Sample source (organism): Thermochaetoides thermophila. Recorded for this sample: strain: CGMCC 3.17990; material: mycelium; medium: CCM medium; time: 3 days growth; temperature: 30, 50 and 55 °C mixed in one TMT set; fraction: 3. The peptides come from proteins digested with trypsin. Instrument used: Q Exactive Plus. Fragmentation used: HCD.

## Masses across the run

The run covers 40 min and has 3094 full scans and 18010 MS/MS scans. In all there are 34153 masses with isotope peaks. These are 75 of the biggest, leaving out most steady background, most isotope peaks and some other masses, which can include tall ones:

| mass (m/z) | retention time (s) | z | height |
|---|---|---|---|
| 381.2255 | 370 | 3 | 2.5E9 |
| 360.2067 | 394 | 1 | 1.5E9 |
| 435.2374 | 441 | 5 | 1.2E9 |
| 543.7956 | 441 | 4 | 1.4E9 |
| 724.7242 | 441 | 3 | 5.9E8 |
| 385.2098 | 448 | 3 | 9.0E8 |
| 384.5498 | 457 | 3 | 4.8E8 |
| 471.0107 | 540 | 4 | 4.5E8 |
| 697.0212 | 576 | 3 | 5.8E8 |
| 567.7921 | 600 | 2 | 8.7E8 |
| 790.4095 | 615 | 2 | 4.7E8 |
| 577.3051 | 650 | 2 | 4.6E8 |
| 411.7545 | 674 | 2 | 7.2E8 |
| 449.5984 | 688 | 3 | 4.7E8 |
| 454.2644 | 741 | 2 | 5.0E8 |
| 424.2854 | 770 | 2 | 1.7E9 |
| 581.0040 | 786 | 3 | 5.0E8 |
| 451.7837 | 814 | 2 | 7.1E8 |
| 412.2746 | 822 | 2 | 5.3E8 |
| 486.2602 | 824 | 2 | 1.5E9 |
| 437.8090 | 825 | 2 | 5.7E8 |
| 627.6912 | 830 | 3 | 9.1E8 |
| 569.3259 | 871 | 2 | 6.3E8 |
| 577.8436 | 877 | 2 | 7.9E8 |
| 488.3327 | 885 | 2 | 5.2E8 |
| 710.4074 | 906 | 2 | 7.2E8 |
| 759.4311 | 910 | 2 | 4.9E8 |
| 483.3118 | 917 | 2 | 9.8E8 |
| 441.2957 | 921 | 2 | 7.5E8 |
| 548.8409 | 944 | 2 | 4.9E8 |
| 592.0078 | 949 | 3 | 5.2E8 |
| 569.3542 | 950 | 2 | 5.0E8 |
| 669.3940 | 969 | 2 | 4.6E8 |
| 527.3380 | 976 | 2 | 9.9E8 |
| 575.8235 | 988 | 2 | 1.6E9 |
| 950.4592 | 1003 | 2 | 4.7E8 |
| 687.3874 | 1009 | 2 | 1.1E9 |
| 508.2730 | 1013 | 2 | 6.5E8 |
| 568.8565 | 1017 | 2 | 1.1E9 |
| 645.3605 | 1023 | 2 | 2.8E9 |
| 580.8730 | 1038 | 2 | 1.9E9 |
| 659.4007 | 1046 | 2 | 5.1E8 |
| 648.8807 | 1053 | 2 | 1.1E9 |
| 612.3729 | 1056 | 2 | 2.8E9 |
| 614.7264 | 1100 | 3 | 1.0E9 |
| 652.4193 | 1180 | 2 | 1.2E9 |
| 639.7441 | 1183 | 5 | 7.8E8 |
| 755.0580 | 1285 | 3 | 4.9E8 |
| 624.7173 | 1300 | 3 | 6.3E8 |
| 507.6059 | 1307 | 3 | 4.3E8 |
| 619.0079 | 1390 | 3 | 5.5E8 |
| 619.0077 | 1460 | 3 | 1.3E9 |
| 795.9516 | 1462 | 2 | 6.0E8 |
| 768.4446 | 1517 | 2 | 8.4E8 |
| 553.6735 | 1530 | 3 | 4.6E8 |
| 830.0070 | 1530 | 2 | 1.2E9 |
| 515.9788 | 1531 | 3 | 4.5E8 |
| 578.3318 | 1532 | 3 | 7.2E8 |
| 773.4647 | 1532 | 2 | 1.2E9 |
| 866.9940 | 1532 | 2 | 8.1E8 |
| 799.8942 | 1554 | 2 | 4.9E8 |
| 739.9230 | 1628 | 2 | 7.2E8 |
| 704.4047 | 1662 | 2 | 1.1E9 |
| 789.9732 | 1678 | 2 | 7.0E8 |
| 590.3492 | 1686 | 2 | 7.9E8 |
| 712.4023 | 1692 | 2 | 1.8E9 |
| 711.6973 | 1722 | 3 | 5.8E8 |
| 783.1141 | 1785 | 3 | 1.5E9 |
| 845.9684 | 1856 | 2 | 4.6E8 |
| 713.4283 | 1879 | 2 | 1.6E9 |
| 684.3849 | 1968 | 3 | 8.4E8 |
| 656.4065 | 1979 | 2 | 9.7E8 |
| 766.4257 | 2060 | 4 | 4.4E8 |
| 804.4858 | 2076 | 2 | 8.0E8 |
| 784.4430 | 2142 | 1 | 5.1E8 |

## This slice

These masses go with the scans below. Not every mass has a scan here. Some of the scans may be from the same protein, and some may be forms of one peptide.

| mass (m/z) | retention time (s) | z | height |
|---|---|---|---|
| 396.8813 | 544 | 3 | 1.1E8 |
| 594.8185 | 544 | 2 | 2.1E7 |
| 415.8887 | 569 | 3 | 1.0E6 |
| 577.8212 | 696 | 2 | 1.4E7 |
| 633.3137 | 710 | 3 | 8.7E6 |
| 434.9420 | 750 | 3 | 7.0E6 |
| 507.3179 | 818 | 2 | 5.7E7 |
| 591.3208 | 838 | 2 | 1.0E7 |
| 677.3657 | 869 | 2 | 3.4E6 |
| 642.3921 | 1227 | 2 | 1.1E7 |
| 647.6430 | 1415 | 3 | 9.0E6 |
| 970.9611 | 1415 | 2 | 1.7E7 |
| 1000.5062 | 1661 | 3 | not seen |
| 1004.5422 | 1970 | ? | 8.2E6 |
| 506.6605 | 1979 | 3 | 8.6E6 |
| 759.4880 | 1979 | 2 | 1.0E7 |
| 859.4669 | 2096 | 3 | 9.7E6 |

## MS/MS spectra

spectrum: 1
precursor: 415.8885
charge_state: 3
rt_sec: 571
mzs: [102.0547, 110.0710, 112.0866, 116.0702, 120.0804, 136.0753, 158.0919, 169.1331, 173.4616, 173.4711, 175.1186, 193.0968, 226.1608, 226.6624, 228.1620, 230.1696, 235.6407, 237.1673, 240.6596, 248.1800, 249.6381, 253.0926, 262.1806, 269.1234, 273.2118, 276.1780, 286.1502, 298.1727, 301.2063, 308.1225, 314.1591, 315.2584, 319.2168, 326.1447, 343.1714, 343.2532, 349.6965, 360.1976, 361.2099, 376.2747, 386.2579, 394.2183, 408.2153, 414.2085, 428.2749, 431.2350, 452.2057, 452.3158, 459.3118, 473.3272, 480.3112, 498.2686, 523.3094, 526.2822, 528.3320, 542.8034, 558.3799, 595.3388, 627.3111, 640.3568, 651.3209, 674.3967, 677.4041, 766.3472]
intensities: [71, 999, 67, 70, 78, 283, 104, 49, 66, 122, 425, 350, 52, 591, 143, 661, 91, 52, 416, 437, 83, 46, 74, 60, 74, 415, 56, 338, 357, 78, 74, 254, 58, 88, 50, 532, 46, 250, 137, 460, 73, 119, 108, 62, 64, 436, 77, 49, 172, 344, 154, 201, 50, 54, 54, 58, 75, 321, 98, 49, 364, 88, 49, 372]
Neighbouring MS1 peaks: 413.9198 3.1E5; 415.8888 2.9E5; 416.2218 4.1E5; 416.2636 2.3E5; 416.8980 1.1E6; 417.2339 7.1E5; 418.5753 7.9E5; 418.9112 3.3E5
Proposed peptides: none found

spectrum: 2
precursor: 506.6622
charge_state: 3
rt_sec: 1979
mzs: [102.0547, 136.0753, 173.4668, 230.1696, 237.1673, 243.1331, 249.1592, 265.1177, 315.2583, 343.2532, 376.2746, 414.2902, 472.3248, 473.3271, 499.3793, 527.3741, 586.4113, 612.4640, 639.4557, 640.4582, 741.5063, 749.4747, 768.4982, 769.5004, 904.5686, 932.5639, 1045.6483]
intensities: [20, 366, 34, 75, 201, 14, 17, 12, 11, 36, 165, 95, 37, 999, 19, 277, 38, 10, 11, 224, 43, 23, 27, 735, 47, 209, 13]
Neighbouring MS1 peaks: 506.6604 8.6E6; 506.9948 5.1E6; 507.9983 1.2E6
Proposed peptides:
#1 (+229.16)-IAIIEYLPK(+229.16): 0.99
Source protein: Pre-mRNA-splicing factor RSE1 (CTHT_0024090, G0S5A2, Chaetomium thermophilum)
Annotation: imm(E) (102.0547) | imm(Y) (136.0753) | whole tag (230.1696) | y2^2 (237.1673) | internal IE (243.1331) | a1 (315.2583) | b1 (343.2532) | y1 (376.2746) | b2 (414.2902) | y2 (473.3271) | a3 (499.3793) | b3 (527.3741) | y3 (586.4113) | a4 (612.4640) | b4 (640.4582) | a5 (741.5063) | y4 (749.4747) | b5 (769.5004) | a6 (904.5686) | b6 (932.5639) | b7 (1045.6483)

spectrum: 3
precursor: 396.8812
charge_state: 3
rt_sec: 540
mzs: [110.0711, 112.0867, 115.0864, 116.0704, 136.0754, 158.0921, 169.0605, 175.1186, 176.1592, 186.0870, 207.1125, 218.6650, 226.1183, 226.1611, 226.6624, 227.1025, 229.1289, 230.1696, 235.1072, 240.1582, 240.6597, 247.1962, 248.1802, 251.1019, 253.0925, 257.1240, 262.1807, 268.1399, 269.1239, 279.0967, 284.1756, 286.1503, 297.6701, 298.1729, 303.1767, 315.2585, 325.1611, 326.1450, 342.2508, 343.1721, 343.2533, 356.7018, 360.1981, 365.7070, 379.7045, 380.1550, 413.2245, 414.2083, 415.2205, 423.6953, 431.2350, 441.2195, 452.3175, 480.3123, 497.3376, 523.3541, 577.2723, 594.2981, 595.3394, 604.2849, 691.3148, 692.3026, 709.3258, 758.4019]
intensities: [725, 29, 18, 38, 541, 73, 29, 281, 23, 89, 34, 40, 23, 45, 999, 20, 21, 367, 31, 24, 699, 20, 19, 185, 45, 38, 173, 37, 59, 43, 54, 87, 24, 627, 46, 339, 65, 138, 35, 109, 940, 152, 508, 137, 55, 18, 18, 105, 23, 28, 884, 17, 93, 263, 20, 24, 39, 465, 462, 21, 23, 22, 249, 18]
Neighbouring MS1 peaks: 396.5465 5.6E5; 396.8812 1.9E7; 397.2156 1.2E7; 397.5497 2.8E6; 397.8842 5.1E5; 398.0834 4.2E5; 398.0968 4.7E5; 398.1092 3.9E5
Proposed peptides:
#1 (+229.16)-LHDYAGQR: 0.99
Source protein: GPI anchored serine-threonine rich protein (CTHT_0046300, G0S9L3, Chaetomium thermophilum)
Annotation: imm(H) (110.0711) | imm(R-17) (112.0867) | imm(Y) (136.0754) | y1-17 (158.0921) | y1 (175.1186) | internal GQ (186.0870) | internal YA-28 (207.1125) | whole tag (230.1696) | internal YA (235.1072) | b2^2 (240.6597) | internal DY-28 (251.1019) | internal HD (253.0925) | internal AGQ (257.1240) | internal DY (279.0967) | y2-17 (286.1503) | b3^2 (298.1729) | y2 (303.1767) | a1 (315.2585) | y3-17 (343.1721) | b1 (343.2533) | y3 (360.1981) | b4^2 (379.7045) | y4-18 (413.2245) | y4-17 (414.2083) | b5^2 (415.2205) | y7^2 (423.6953) | y4 (431.2350) | a2 (452.3175) | b2 (480.3123) | y5-17 (577.2723) | y5 (594.2981) | b3 (595.3394) | y6-18 (691.3148) | y6-17 (692.3026) | y6 (709.3258) | b4 (758.4019)

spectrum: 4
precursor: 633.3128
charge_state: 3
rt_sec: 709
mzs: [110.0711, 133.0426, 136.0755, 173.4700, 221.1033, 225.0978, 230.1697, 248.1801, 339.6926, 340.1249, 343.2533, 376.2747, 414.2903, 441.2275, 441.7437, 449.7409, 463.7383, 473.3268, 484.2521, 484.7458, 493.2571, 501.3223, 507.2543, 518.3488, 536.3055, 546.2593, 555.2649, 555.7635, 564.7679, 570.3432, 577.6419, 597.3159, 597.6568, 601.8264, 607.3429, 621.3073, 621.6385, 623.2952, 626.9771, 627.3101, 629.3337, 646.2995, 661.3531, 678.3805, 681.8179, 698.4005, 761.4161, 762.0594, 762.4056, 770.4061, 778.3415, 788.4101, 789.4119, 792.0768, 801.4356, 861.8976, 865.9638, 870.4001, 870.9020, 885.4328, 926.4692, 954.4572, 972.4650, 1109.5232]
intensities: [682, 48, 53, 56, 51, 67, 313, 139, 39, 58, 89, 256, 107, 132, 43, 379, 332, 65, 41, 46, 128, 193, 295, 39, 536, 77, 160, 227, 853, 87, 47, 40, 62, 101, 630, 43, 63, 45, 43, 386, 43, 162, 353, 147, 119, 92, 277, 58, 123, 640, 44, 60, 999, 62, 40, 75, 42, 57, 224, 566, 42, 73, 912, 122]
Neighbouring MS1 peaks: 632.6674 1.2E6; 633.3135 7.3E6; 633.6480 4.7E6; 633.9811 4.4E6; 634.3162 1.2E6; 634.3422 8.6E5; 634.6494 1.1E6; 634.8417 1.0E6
Proposed peptides:
#1 (+229.16)-LASC(+57.02)QHSDYAC(+57.02)K(+229.16): 0.99
Source protein: GPI anchored serine-threonine rich protein (CTHT_0046300, G0S9L3, Chaetomium thermophilum)
Annotation: imm(H) (110.0711) | imm(C(cam)) (133.0426) | imm(Y) (136.0755) | internal HS (225.0978) | whole tag (230.1697) | internal HSD (340.1249) | b1 (343.2533) | y1 (376.2747) | b2 (414.2903) | b6^2 (463.7383) | a3 (473.3268) | b3 (501.3223) | b7^2 (507.2543) | y2 (536.3055) | y7-18^2 (546.2593) | y7^2 (555.2649) | b8-18^2 (555.7635) | b8^2 (564.7679) | y3 (607.3429) | prec-18^3 (627.3101) | b9^2 (646.2995) | b4 (661.3531) | b10^2 (681.8179) | a5 (761.4161) | y4 (770.4061) | y11^2 (778.3415) | b5 (789.4119) | y5 (885.4328) | b6 (926.4692) | y6-18 (954.4572) | y6 (972.4650) | y7 (1109.5232)

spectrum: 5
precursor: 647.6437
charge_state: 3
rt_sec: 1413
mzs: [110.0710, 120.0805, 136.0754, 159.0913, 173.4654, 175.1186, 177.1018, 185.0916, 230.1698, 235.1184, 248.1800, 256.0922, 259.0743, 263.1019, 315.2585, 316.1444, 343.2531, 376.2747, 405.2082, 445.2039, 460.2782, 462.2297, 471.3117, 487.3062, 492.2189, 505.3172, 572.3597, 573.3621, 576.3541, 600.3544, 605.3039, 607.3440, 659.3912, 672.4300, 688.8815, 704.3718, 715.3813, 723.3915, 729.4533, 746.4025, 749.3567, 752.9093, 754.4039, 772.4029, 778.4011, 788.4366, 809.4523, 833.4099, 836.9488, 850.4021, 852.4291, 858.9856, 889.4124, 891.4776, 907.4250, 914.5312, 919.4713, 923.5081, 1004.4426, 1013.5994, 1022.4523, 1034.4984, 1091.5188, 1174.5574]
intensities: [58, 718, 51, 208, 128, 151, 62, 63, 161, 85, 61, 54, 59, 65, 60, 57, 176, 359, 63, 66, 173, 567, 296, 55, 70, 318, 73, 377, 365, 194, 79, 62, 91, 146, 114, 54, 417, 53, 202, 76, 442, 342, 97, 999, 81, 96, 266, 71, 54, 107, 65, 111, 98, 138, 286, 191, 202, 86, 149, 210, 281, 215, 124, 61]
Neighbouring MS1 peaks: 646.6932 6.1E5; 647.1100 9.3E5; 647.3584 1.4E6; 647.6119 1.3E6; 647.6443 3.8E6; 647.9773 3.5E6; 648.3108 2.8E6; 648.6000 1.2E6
Proposed peptides:
#1 (+229.16)-IQEDGFDGTTWGTER: 0.99
Source protein: lytic cellulose monooxygenase (C4-dehydrogenating) (CTHT_0068920, G0SH69, Chaetomium thermophilum)
Annotation: imm(F) (120.0805) | imm(W) (159.0913) | y1 (175.1186) | whole tag (230.1698) | internal FD (263.1019) | a1 (315.2585) | y5-17^2 (316.1444) | b1 (343.2531) | y3 (405.2082) | y4-17 (445.2039) | y4 (462.2297) | b2 (471.3117) | a3 (572.3597) | b3 (600.3544) | b4 (715.3813) | y6 (749.3567) | b5 (772.4029) | y7 (850.4021) | y8-18 (889.4124) | a6 (891.4776) | y8 (907.4250) | b6 (919.4713) | y9-18 (1004.4426) | y9 (1022.4523) | b7 (1034.4984) | b8 (1091.5188) | b9-18 (1174.5574)

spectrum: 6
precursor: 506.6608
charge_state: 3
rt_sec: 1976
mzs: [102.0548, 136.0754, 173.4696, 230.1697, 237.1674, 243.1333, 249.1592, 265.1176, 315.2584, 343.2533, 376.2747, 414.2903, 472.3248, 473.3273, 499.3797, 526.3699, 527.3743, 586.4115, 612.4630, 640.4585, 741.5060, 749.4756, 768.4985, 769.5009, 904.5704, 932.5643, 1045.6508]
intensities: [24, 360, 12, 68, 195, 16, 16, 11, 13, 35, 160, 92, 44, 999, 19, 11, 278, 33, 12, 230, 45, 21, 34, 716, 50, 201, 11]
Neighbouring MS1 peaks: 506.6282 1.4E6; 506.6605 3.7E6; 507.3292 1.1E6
Same precursor as scan 2 and at about the same time. Shared peaks include that scan's b5, b6, b7, y1, y2, y2^2, y3 and y4.
Proposed peptides:
#1 (+229.16)-IAIIEYLPK(+229.16): 0.99
Source protein: Pre-mRNA-splicing factor RSE1 (CTHT_0024090, G0S5A2, Chaetomium thermophilum)
Annotation: imm(E) (102.0548) | imm(Y) (136.0754) | whole tag (230.1697) | y2^2 (237.1674) | internal IE (243.1333) | a1 (315.2584) | b1 (343.2533) | y1 (376.2747) | b2 (414.2903) | y2 (473.3273) | a3 (499.3797) | b3 (527.3743) | y3 (586.4115) | a4 (612.4630) | b4 (640.4585) | a5 (741.5060) | y4 (749.4756) | b5 (769.5009) | a6 (904.5704) | b6 (932.5643) | b7 (1045.6508)

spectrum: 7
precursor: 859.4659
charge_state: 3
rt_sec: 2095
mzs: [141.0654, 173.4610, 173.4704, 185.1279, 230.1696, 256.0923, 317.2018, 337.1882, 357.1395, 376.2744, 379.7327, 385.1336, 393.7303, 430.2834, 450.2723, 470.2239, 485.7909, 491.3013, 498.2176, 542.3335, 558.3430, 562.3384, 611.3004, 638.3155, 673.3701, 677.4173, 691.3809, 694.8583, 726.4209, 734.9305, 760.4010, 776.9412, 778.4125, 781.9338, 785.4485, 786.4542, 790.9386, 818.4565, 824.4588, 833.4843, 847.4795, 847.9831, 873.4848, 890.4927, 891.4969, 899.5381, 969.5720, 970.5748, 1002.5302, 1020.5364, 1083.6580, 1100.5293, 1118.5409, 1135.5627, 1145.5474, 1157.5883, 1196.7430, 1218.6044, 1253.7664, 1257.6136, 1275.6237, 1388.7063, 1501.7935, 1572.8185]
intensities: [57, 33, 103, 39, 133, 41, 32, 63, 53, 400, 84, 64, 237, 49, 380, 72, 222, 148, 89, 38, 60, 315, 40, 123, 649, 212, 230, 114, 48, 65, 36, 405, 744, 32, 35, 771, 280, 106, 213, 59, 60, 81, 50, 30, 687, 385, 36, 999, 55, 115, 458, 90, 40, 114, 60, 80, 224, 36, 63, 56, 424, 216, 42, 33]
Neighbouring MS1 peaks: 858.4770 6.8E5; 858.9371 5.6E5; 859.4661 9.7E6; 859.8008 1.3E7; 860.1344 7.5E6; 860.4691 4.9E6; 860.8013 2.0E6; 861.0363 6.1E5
Proposed peptides: unknown

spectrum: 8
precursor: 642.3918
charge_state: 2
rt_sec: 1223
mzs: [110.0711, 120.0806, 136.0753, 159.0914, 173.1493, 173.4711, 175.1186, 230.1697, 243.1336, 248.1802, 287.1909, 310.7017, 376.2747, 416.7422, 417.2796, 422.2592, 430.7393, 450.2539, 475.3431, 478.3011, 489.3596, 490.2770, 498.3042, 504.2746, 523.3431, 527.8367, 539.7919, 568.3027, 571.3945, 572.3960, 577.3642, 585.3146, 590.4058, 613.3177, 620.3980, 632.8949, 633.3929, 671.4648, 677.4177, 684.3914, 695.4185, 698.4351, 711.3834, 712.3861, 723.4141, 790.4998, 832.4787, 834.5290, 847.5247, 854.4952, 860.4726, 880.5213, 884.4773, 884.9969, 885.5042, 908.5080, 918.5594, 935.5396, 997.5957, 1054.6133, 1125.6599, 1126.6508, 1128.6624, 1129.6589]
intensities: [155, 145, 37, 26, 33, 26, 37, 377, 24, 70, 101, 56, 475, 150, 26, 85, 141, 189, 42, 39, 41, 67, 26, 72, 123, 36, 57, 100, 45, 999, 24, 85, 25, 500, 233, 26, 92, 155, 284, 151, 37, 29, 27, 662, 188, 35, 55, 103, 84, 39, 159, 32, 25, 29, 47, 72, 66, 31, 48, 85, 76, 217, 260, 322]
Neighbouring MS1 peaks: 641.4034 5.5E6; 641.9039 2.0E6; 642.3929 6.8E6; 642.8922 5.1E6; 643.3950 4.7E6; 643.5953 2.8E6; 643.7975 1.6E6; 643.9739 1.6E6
Proposed peptides:
#1 (+229.16)-GYYVPVK(+229.16): 0.99
Source protein: Pre-mRNA-splicing factor RSE1 (CTHT_0024090, G0S5A2, Chaetomium thermophilum)
Annotation: imm(Y) (136.0753) | whole tag (230.1697) | b1 (287.1909) | y1 (376.2747) | a2 (422.2592) | b2 (450.2539) | y2 (475.3431) | y3 (572.3960) | b3 (613.3177) | y4 (671.4648) | a4 (684.3914) | b4 (712.3861) | y5 (834.5290) | b6 (908.5080) | y6 (997.5957)

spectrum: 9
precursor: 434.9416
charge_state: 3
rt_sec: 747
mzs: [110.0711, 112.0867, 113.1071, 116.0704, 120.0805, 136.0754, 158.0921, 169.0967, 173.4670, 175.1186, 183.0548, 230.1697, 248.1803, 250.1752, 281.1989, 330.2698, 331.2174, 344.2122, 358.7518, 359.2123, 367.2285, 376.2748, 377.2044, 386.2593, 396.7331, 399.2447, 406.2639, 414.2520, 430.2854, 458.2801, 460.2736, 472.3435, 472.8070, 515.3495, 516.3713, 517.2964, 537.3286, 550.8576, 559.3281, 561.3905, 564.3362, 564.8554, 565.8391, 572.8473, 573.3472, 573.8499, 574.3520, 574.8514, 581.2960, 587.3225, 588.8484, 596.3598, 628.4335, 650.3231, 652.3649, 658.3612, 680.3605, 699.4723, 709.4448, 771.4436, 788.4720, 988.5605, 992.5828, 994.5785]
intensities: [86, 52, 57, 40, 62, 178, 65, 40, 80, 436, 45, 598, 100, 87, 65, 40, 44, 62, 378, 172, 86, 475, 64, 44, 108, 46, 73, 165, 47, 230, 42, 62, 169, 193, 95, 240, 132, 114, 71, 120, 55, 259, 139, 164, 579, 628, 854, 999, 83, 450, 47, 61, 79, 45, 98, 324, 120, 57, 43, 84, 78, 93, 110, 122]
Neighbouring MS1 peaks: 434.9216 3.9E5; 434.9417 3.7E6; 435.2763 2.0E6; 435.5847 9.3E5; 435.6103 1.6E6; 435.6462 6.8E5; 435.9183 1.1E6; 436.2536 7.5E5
Proposed peptides:
#1 (+229.16)-EVEALK(+229.16)R: 0.98
Source protein: Protein BZZ1 (CTHT_0052420, G0SDN6, Chaetomium thermophilum)
Annotation: imm(R-17) (112.0867) | y1-17 (158.0921) | y1 (175.1186) | whole tag (230.1697) | a1 (331.2174) | y4^2 (358.7518) | b1 (359.2123) | a2 (430.2854) | b2 (458.2801) | y6^2 (472.8070) | y2-17 (515.3495) | a3 (559.3281) | b6^2 (564.8554) | b3 (587.3225) | y3-17 (628.4335) | b4 (658.3612) | y4-17 (699.4723) | b5 (771.4436)

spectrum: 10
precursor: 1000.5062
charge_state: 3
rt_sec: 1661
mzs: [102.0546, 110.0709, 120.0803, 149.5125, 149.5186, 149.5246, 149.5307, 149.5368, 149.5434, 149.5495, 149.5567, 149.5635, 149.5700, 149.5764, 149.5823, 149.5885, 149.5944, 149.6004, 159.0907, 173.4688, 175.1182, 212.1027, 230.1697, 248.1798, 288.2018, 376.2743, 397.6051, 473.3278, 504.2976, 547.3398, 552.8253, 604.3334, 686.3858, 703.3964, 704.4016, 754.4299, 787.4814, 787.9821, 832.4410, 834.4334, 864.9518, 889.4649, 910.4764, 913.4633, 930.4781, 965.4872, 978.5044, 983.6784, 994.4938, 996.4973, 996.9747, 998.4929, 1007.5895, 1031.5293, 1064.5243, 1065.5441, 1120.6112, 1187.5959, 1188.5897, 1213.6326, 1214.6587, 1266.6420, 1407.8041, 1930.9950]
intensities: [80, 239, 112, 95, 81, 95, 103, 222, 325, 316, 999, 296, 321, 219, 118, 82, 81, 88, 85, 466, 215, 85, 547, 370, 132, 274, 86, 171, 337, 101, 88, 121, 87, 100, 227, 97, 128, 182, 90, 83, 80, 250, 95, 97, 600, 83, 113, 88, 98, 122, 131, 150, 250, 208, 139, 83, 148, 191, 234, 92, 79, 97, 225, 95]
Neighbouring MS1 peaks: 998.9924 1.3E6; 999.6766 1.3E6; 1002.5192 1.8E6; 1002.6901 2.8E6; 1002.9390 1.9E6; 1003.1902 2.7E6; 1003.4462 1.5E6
Proposed peptides: unknown
Part of the spectrum fits: (+229.16)-C(+57.02)TIVEGLPGGPIM(+15.99)THWAPPFQGTQR (3+), giving y1 (175.1182) | b3 (604.3334) | b4 (703.3964) | b5 (832.4410) | b6 (889.4649) | y8 (930.4781) | y10 (1187.5959)

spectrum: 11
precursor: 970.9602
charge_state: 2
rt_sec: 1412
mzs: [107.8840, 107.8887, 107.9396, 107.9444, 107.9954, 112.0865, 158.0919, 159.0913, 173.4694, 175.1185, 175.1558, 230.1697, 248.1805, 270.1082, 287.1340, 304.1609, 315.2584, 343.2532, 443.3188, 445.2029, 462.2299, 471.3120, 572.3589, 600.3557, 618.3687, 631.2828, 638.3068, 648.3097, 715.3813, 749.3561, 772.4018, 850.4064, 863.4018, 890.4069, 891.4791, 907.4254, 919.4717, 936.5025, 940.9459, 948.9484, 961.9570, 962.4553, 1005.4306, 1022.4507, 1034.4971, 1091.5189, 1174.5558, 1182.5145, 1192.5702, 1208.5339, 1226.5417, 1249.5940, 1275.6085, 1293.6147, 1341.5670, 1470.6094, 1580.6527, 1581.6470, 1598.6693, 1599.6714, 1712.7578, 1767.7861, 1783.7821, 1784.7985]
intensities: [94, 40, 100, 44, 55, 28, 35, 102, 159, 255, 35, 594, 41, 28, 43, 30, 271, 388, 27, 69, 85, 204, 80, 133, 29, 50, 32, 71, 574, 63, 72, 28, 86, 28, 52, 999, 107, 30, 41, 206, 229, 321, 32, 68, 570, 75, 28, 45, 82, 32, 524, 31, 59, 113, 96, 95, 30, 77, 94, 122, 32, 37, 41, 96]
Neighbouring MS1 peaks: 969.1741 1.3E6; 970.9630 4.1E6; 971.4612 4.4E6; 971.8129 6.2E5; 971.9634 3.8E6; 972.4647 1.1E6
Same neutral mass as scan 5, in a different charge state and at about the same time. The peaks in common include that scan's b7, b8, y1, y4, y6, y7, y8 and y9.
Proposed peptides:
#1 (+229.16)-IQEDGFDGTTWGTER: 0.99
Source protein: lytic cellulose monooxygenase (C4-dehydrogenating) (CTHT_0068920, G0SH69, Chaetomium thermophilum)
Annotation: imm(R-17) (112.0865) | y1-17 (158.0919) | imm(W) (159.0913) | y1 (175.1185) | whole tag (230.1697) | y2-17 (287.1340) | y2 (304.1609) | a1 (315.2584) | b1 (343.2532) | a2 (443.3188) | y4-17 (445.2029) | y4 (462.2299) | b2 (471.3120) | a3 (572.3589) | b3 (600.3557) | y5-17 (631.2828) | y5 (648.3097) | b4 (715.3813) | y6 (749.3561) | b5 (772.4018) | y7 (850.4064) | y8-17 (890.4069) | a6 (891.4791) | y8 (907.4254) | b6 (919.4717) | prec-18^2 (961.9570) | prec-17^2 (962.4553) | y9-17 (1005.4306) | y9 (1022.4507) | b7 (1034.4971) | b8 (1091.5189) | b9-18 (1174.5558) | b9 (1192.5702) | y11-18 (1208.5339) | y11 (1226.5417) | b10-18 (1275.6085) | b10 (1293.6147) | y12 (1341.5670) | y13 (1470.6094) | y14-18 (1580.6527) | y14-17 (1581.6470) | y14 (1598.6693) | y14 isotope (1599.6714)

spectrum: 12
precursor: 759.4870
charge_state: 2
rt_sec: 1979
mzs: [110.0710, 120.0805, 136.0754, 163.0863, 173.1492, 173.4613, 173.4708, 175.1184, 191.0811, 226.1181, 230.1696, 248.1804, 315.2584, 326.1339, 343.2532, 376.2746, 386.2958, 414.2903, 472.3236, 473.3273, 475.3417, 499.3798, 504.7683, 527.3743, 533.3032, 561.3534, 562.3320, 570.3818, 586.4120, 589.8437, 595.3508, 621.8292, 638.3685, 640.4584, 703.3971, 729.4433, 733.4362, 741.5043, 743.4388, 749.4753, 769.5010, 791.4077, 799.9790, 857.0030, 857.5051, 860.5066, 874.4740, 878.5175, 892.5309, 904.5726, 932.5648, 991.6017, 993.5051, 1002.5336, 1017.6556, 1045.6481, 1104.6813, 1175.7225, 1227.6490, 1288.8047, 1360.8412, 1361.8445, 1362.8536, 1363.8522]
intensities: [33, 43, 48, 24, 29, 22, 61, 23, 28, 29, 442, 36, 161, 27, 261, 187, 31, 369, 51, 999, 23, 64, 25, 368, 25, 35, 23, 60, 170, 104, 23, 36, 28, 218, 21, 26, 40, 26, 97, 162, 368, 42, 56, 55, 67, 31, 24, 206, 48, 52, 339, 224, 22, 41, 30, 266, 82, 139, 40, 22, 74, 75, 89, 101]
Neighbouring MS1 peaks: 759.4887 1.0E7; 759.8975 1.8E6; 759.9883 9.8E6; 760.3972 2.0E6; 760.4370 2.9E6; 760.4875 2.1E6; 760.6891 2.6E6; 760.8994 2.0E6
The same neutral mass as scan 6, at another charge and at about the same time. Shared peaks include that scan's b4, b5, b6, b7, y1, y2, y3 and y4.
Proposed peptides:
#1 (+229.16)-IAIIEYLPK(+229.16): 0.99
Source protein: Pre-mRNA-splicing factor RSE1 (CTHT_0024090, G0S5A2, Chaetomium thermophilum)
Annotation: imm(Y) (136.0754) | whole tag (230.1696) | a1 (315.2584) | b1 (343.2532) | y1 (376.2746) | a2 (386.2958) | b2 (414.2903) | y2 (473.3273) | a3 (499.3798) | b3 (527.3743) | y3 (586.4120) | b4 (640.4584) | a5 (741.5043) | y4 (749.4753) | b5 (769.5010) | y5-18 (860.5066) | y5 (878.5175) | a6 (904.5726) | b6 (932.5648) | y6 (991.6017) | a7 (1017.6556) | b7 (1045.6481) | y7 (1104.6813) | y8 (1175.7225)

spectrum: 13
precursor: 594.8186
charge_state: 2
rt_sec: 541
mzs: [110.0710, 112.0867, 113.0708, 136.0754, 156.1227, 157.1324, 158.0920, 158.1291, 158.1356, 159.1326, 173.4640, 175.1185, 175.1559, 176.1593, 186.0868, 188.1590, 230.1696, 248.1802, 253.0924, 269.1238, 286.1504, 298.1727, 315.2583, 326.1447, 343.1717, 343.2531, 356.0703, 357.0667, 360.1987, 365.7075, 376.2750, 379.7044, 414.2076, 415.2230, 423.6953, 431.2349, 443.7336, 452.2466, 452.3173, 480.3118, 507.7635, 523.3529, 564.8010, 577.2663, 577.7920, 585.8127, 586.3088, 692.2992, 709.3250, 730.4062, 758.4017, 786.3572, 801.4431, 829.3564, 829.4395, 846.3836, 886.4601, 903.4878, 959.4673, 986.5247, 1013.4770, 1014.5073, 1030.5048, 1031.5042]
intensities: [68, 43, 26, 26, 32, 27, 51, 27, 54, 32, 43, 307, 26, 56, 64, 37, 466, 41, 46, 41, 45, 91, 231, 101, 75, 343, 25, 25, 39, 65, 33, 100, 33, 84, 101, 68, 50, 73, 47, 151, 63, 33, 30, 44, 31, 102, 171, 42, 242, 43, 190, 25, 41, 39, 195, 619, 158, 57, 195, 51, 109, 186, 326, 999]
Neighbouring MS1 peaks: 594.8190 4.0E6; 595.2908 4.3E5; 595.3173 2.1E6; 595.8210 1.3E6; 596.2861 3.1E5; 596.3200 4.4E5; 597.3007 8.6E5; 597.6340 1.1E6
The same neutral mass as scan 3, at another charge and at about the same time. Recurring here: that scan's b4, b4^2, b5^2, y1, y3, y4, y6 and y7^2.
Proposed peptides:
#1 (+229.16)-LHDYAGQR: 0.99
Source protein: GPI anchored serine-threonine rich protein (CTHT_0046300, G0S9L3, Chaetomium thermophilum)
Annotation: imm(H) (110.0710) | imm(R-17) (112.0867) | imm(Y) (136.0754) | y1-17 (158.0920) | y1 (175.1185) | internal GQ (186.0868) | whole tag (230.1696) | internal HD (253.0924) | y2-17 (286.1504) | a1 (315.2583) | y3-17 (343.1717) | b1 (343.2531) | y3 (360.1987) | b4^2 (379.7044) | y4-17 (414.2076) | b5^2 (415.2230) | y7^2 (423.6953) | y4 (431.2349) | b6^2 (443.7336) | a2 (452.3173) | b2 (480.3118) | b7^2 (507.7635) | y5-17 (577.2663) | prec-18^2 (585.8127) | prec-17^2 (586.3088) | y6-17 (692.2992) | y6 (709.3250) | a4 (730.4062) | b4 (758.4017) | a5 (801.4431) | y7-17 (829.3564) | b5 (829.4395) | y7 (846.3836) | b6 (886.4601)

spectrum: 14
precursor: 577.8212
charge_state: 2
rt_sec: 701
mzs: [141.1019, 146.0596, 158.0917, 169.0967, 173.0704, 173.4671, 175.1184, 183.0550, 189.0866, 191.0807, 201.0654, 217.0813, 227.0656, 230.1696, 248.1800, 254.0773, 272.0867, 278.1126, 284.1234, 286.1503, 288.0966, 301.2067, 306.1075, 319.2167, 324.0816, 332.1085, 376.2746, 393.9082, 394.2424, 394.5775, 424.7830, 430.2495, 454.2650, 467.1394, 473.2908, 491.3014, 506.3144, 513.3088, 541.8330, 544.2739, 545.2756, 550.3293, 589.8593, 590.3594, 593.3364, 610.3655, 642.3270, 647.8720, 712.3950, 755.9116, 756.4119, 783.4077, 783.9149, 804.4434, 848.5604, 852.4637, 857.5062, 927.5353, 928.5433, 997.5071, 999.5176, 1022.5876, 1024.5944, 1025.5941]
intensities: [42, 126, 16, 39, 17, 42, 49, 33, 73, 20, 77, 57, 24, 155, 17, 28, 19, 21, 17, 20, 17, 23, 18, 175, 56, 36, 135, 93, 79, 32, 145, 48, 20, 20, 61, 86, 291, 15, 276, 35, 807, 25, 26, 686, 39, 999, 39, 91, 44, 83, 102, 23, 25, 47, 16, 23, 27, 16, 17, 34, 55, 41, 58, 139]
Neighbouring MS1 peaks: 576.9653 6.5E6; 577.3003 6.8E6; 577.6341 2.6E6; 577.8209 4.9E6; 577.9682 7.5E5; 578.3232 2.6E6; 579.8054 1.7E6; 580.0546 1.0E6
Proposed peptides:
#1 (+229.16)-AEDPPLAGR: 0.99
Source protein: Pre-mRNA-splicing factor RSE1 (CTHT_0024090, G0S5A2, Chaetomium thermophilum)
Annotation: y1-17 (158.0917) | y1 (175.1184) | whole tag (230.1696) | y3-17 (286.1503) | b1 (301.2067) | b2 (430.2495) | y5 (513.3088) | b3 (545.2756) | y6-17 (593.3364) | y6 (610.3655) | b4 (642.3270) | b6 (852.4637)

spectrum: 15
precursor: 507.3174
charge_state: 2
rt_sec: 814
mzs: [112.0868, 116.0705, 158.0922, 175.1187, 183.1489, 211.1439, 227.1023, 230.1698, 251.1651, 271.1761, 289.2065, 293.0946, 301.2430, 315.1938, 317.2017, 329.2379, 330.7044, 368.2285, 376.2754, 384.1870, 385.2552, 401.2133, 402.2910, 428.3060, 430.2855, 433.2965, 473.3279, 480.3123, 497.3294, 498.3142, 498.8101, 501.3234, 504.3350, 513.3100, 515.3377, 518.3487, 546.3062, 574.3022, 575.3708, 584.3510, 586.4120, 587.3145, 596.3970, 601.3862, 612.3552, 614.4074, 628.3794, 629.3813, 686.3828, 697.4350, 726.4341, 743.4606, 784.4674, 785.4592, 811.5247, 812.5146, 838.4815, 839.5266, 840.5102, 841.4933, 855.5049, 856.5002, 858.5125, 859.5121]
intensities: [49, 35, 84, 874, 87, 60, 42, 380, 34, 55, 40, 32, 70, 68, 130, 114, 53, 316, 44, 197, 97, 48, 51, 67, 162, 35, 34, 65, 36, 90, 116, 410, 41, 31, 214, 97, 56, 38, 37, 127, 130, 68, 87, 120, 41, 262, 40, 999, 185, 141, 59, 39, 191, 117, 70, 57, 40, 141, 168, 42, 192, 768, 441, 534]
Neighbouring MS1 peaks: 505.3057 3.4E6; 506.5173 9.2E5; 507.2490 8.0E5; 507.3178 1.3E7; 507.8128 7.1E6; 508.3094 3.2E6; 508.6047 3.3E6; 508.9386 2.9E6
Proposed peptides:
#1 (+229.16)-SIAQPLR: 0.95
Source protein: Putative NGG1 interacting factor (CTHT_0016940, G0S2E4, Chaetomium thermophilum)
Annotation: imm(R-17) (112.0868) | y1-17 (158.0922) | y1 (175.1187) | internal PL-28 (183.1489) | internal PL (211.1439) | whole tag (230.1698) | y2-17 (271.1761) | a1 (289.2065) | b1 (317.2017) | y3-17 (368.2285) | y3 (385.2552) | a2 (402.2910) | b2 (430.2855) | a3 (473.3279) | prec-18^2 (498.3142) | prec-17^2 (498.8101) | b3 (501.3234) | y4 (513.3100) | y5 (584.3510) | a4 (601.3862) | b4-17 (612.3552) | b4 (629.3813) | y6 (697.4350) | b5 (726.4341)

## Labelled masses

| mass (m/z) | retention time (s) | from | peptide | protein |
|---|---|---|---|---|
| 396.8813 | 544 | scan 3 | (+229.16)-LHDYAGQR | GPI anchored serine-threonine rich protein (G0S9L3) |
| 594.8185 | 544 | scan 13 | (+229.16)-LHDYAGQR | GPI anchored serine-threonine rich protein (G0S9L3) |
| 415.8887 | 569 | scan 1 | unknown | - |
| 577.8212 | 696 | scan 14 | (+229.16)-AEDPPLAGR | Pre-mRNA-splicing factor RSE1 (G0S5A2) |
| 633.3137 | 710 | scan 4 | (+229.16)-LASC(+57.02)QHSDYAC(+57.02)K(+229.16) | GPI anchored serine-threonine rich protein (G0S9L3) |
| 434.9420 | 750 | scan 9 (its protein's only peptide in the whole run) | (+229.16)-EVEALK(+229.16)R | Protein BZZ1 (G0SDN6) (rests on one peptide) |
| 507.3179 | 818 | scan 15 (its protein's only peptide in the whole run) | (+229.16)-SIAQPLR | Putative NGG1 interacting factor (G0S2E4) (rests on one peptide) |
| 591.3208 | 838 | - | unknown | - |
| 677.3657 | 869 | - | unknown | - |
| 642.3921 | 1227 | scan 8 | (+229.16)-GYYVPVK(+229.16) | Pre-mRNA-splicing factor RSE1 (G0S5A2) |
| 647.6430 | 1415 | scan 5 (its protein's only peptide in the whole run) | (+229.16)-IQEDGFDGTTWGTER | lytic cellulose monooxygenase (C4-dehydrogenating) (G0SH69) (rests on one peptide) |
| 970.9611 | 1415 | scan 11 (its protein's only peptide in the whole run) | (+229.16)-IQEDGFDGTTWGTER | lytic cellulose monooxygenase (C4-dehydrogenating) (G0SH69) (rests on one peptide) |
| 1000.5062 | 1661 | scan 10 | unknown | - |
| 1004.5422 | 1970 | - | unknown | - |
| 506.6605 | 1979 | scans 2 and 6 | (+229.16)-IAIIEYLPK(+229.16) | Pre-mRNA-splicing factor RSE1 (G0S5A2) |
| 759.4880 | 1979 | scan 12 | (+229.16)-IAIIEYLPK(+229.16) | Pre-mRNA-splicing factor RSE1 (G0S5A2) |
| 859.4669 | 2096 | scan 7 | unknown | - |

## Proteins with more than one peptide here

- Scans 2, 6, 8, 12 and 14: 3 peptides of Pre-mRNA-splicing factor RSE1 (CTHT_0024090, G0S5A2, Chaetomium thermophilum). These scans cover residues 94-102, 1146-1154 and 1161-1167 of its 1213 residues.
- Scans 3, 4 and 13: 2 peptides of GPI anchored serine-threonine rich protein (CTHT_0046300, G0S9L3, Chaetomium thermophilum). These scans cover residues 40-51 and 71-78 of its 162 residues.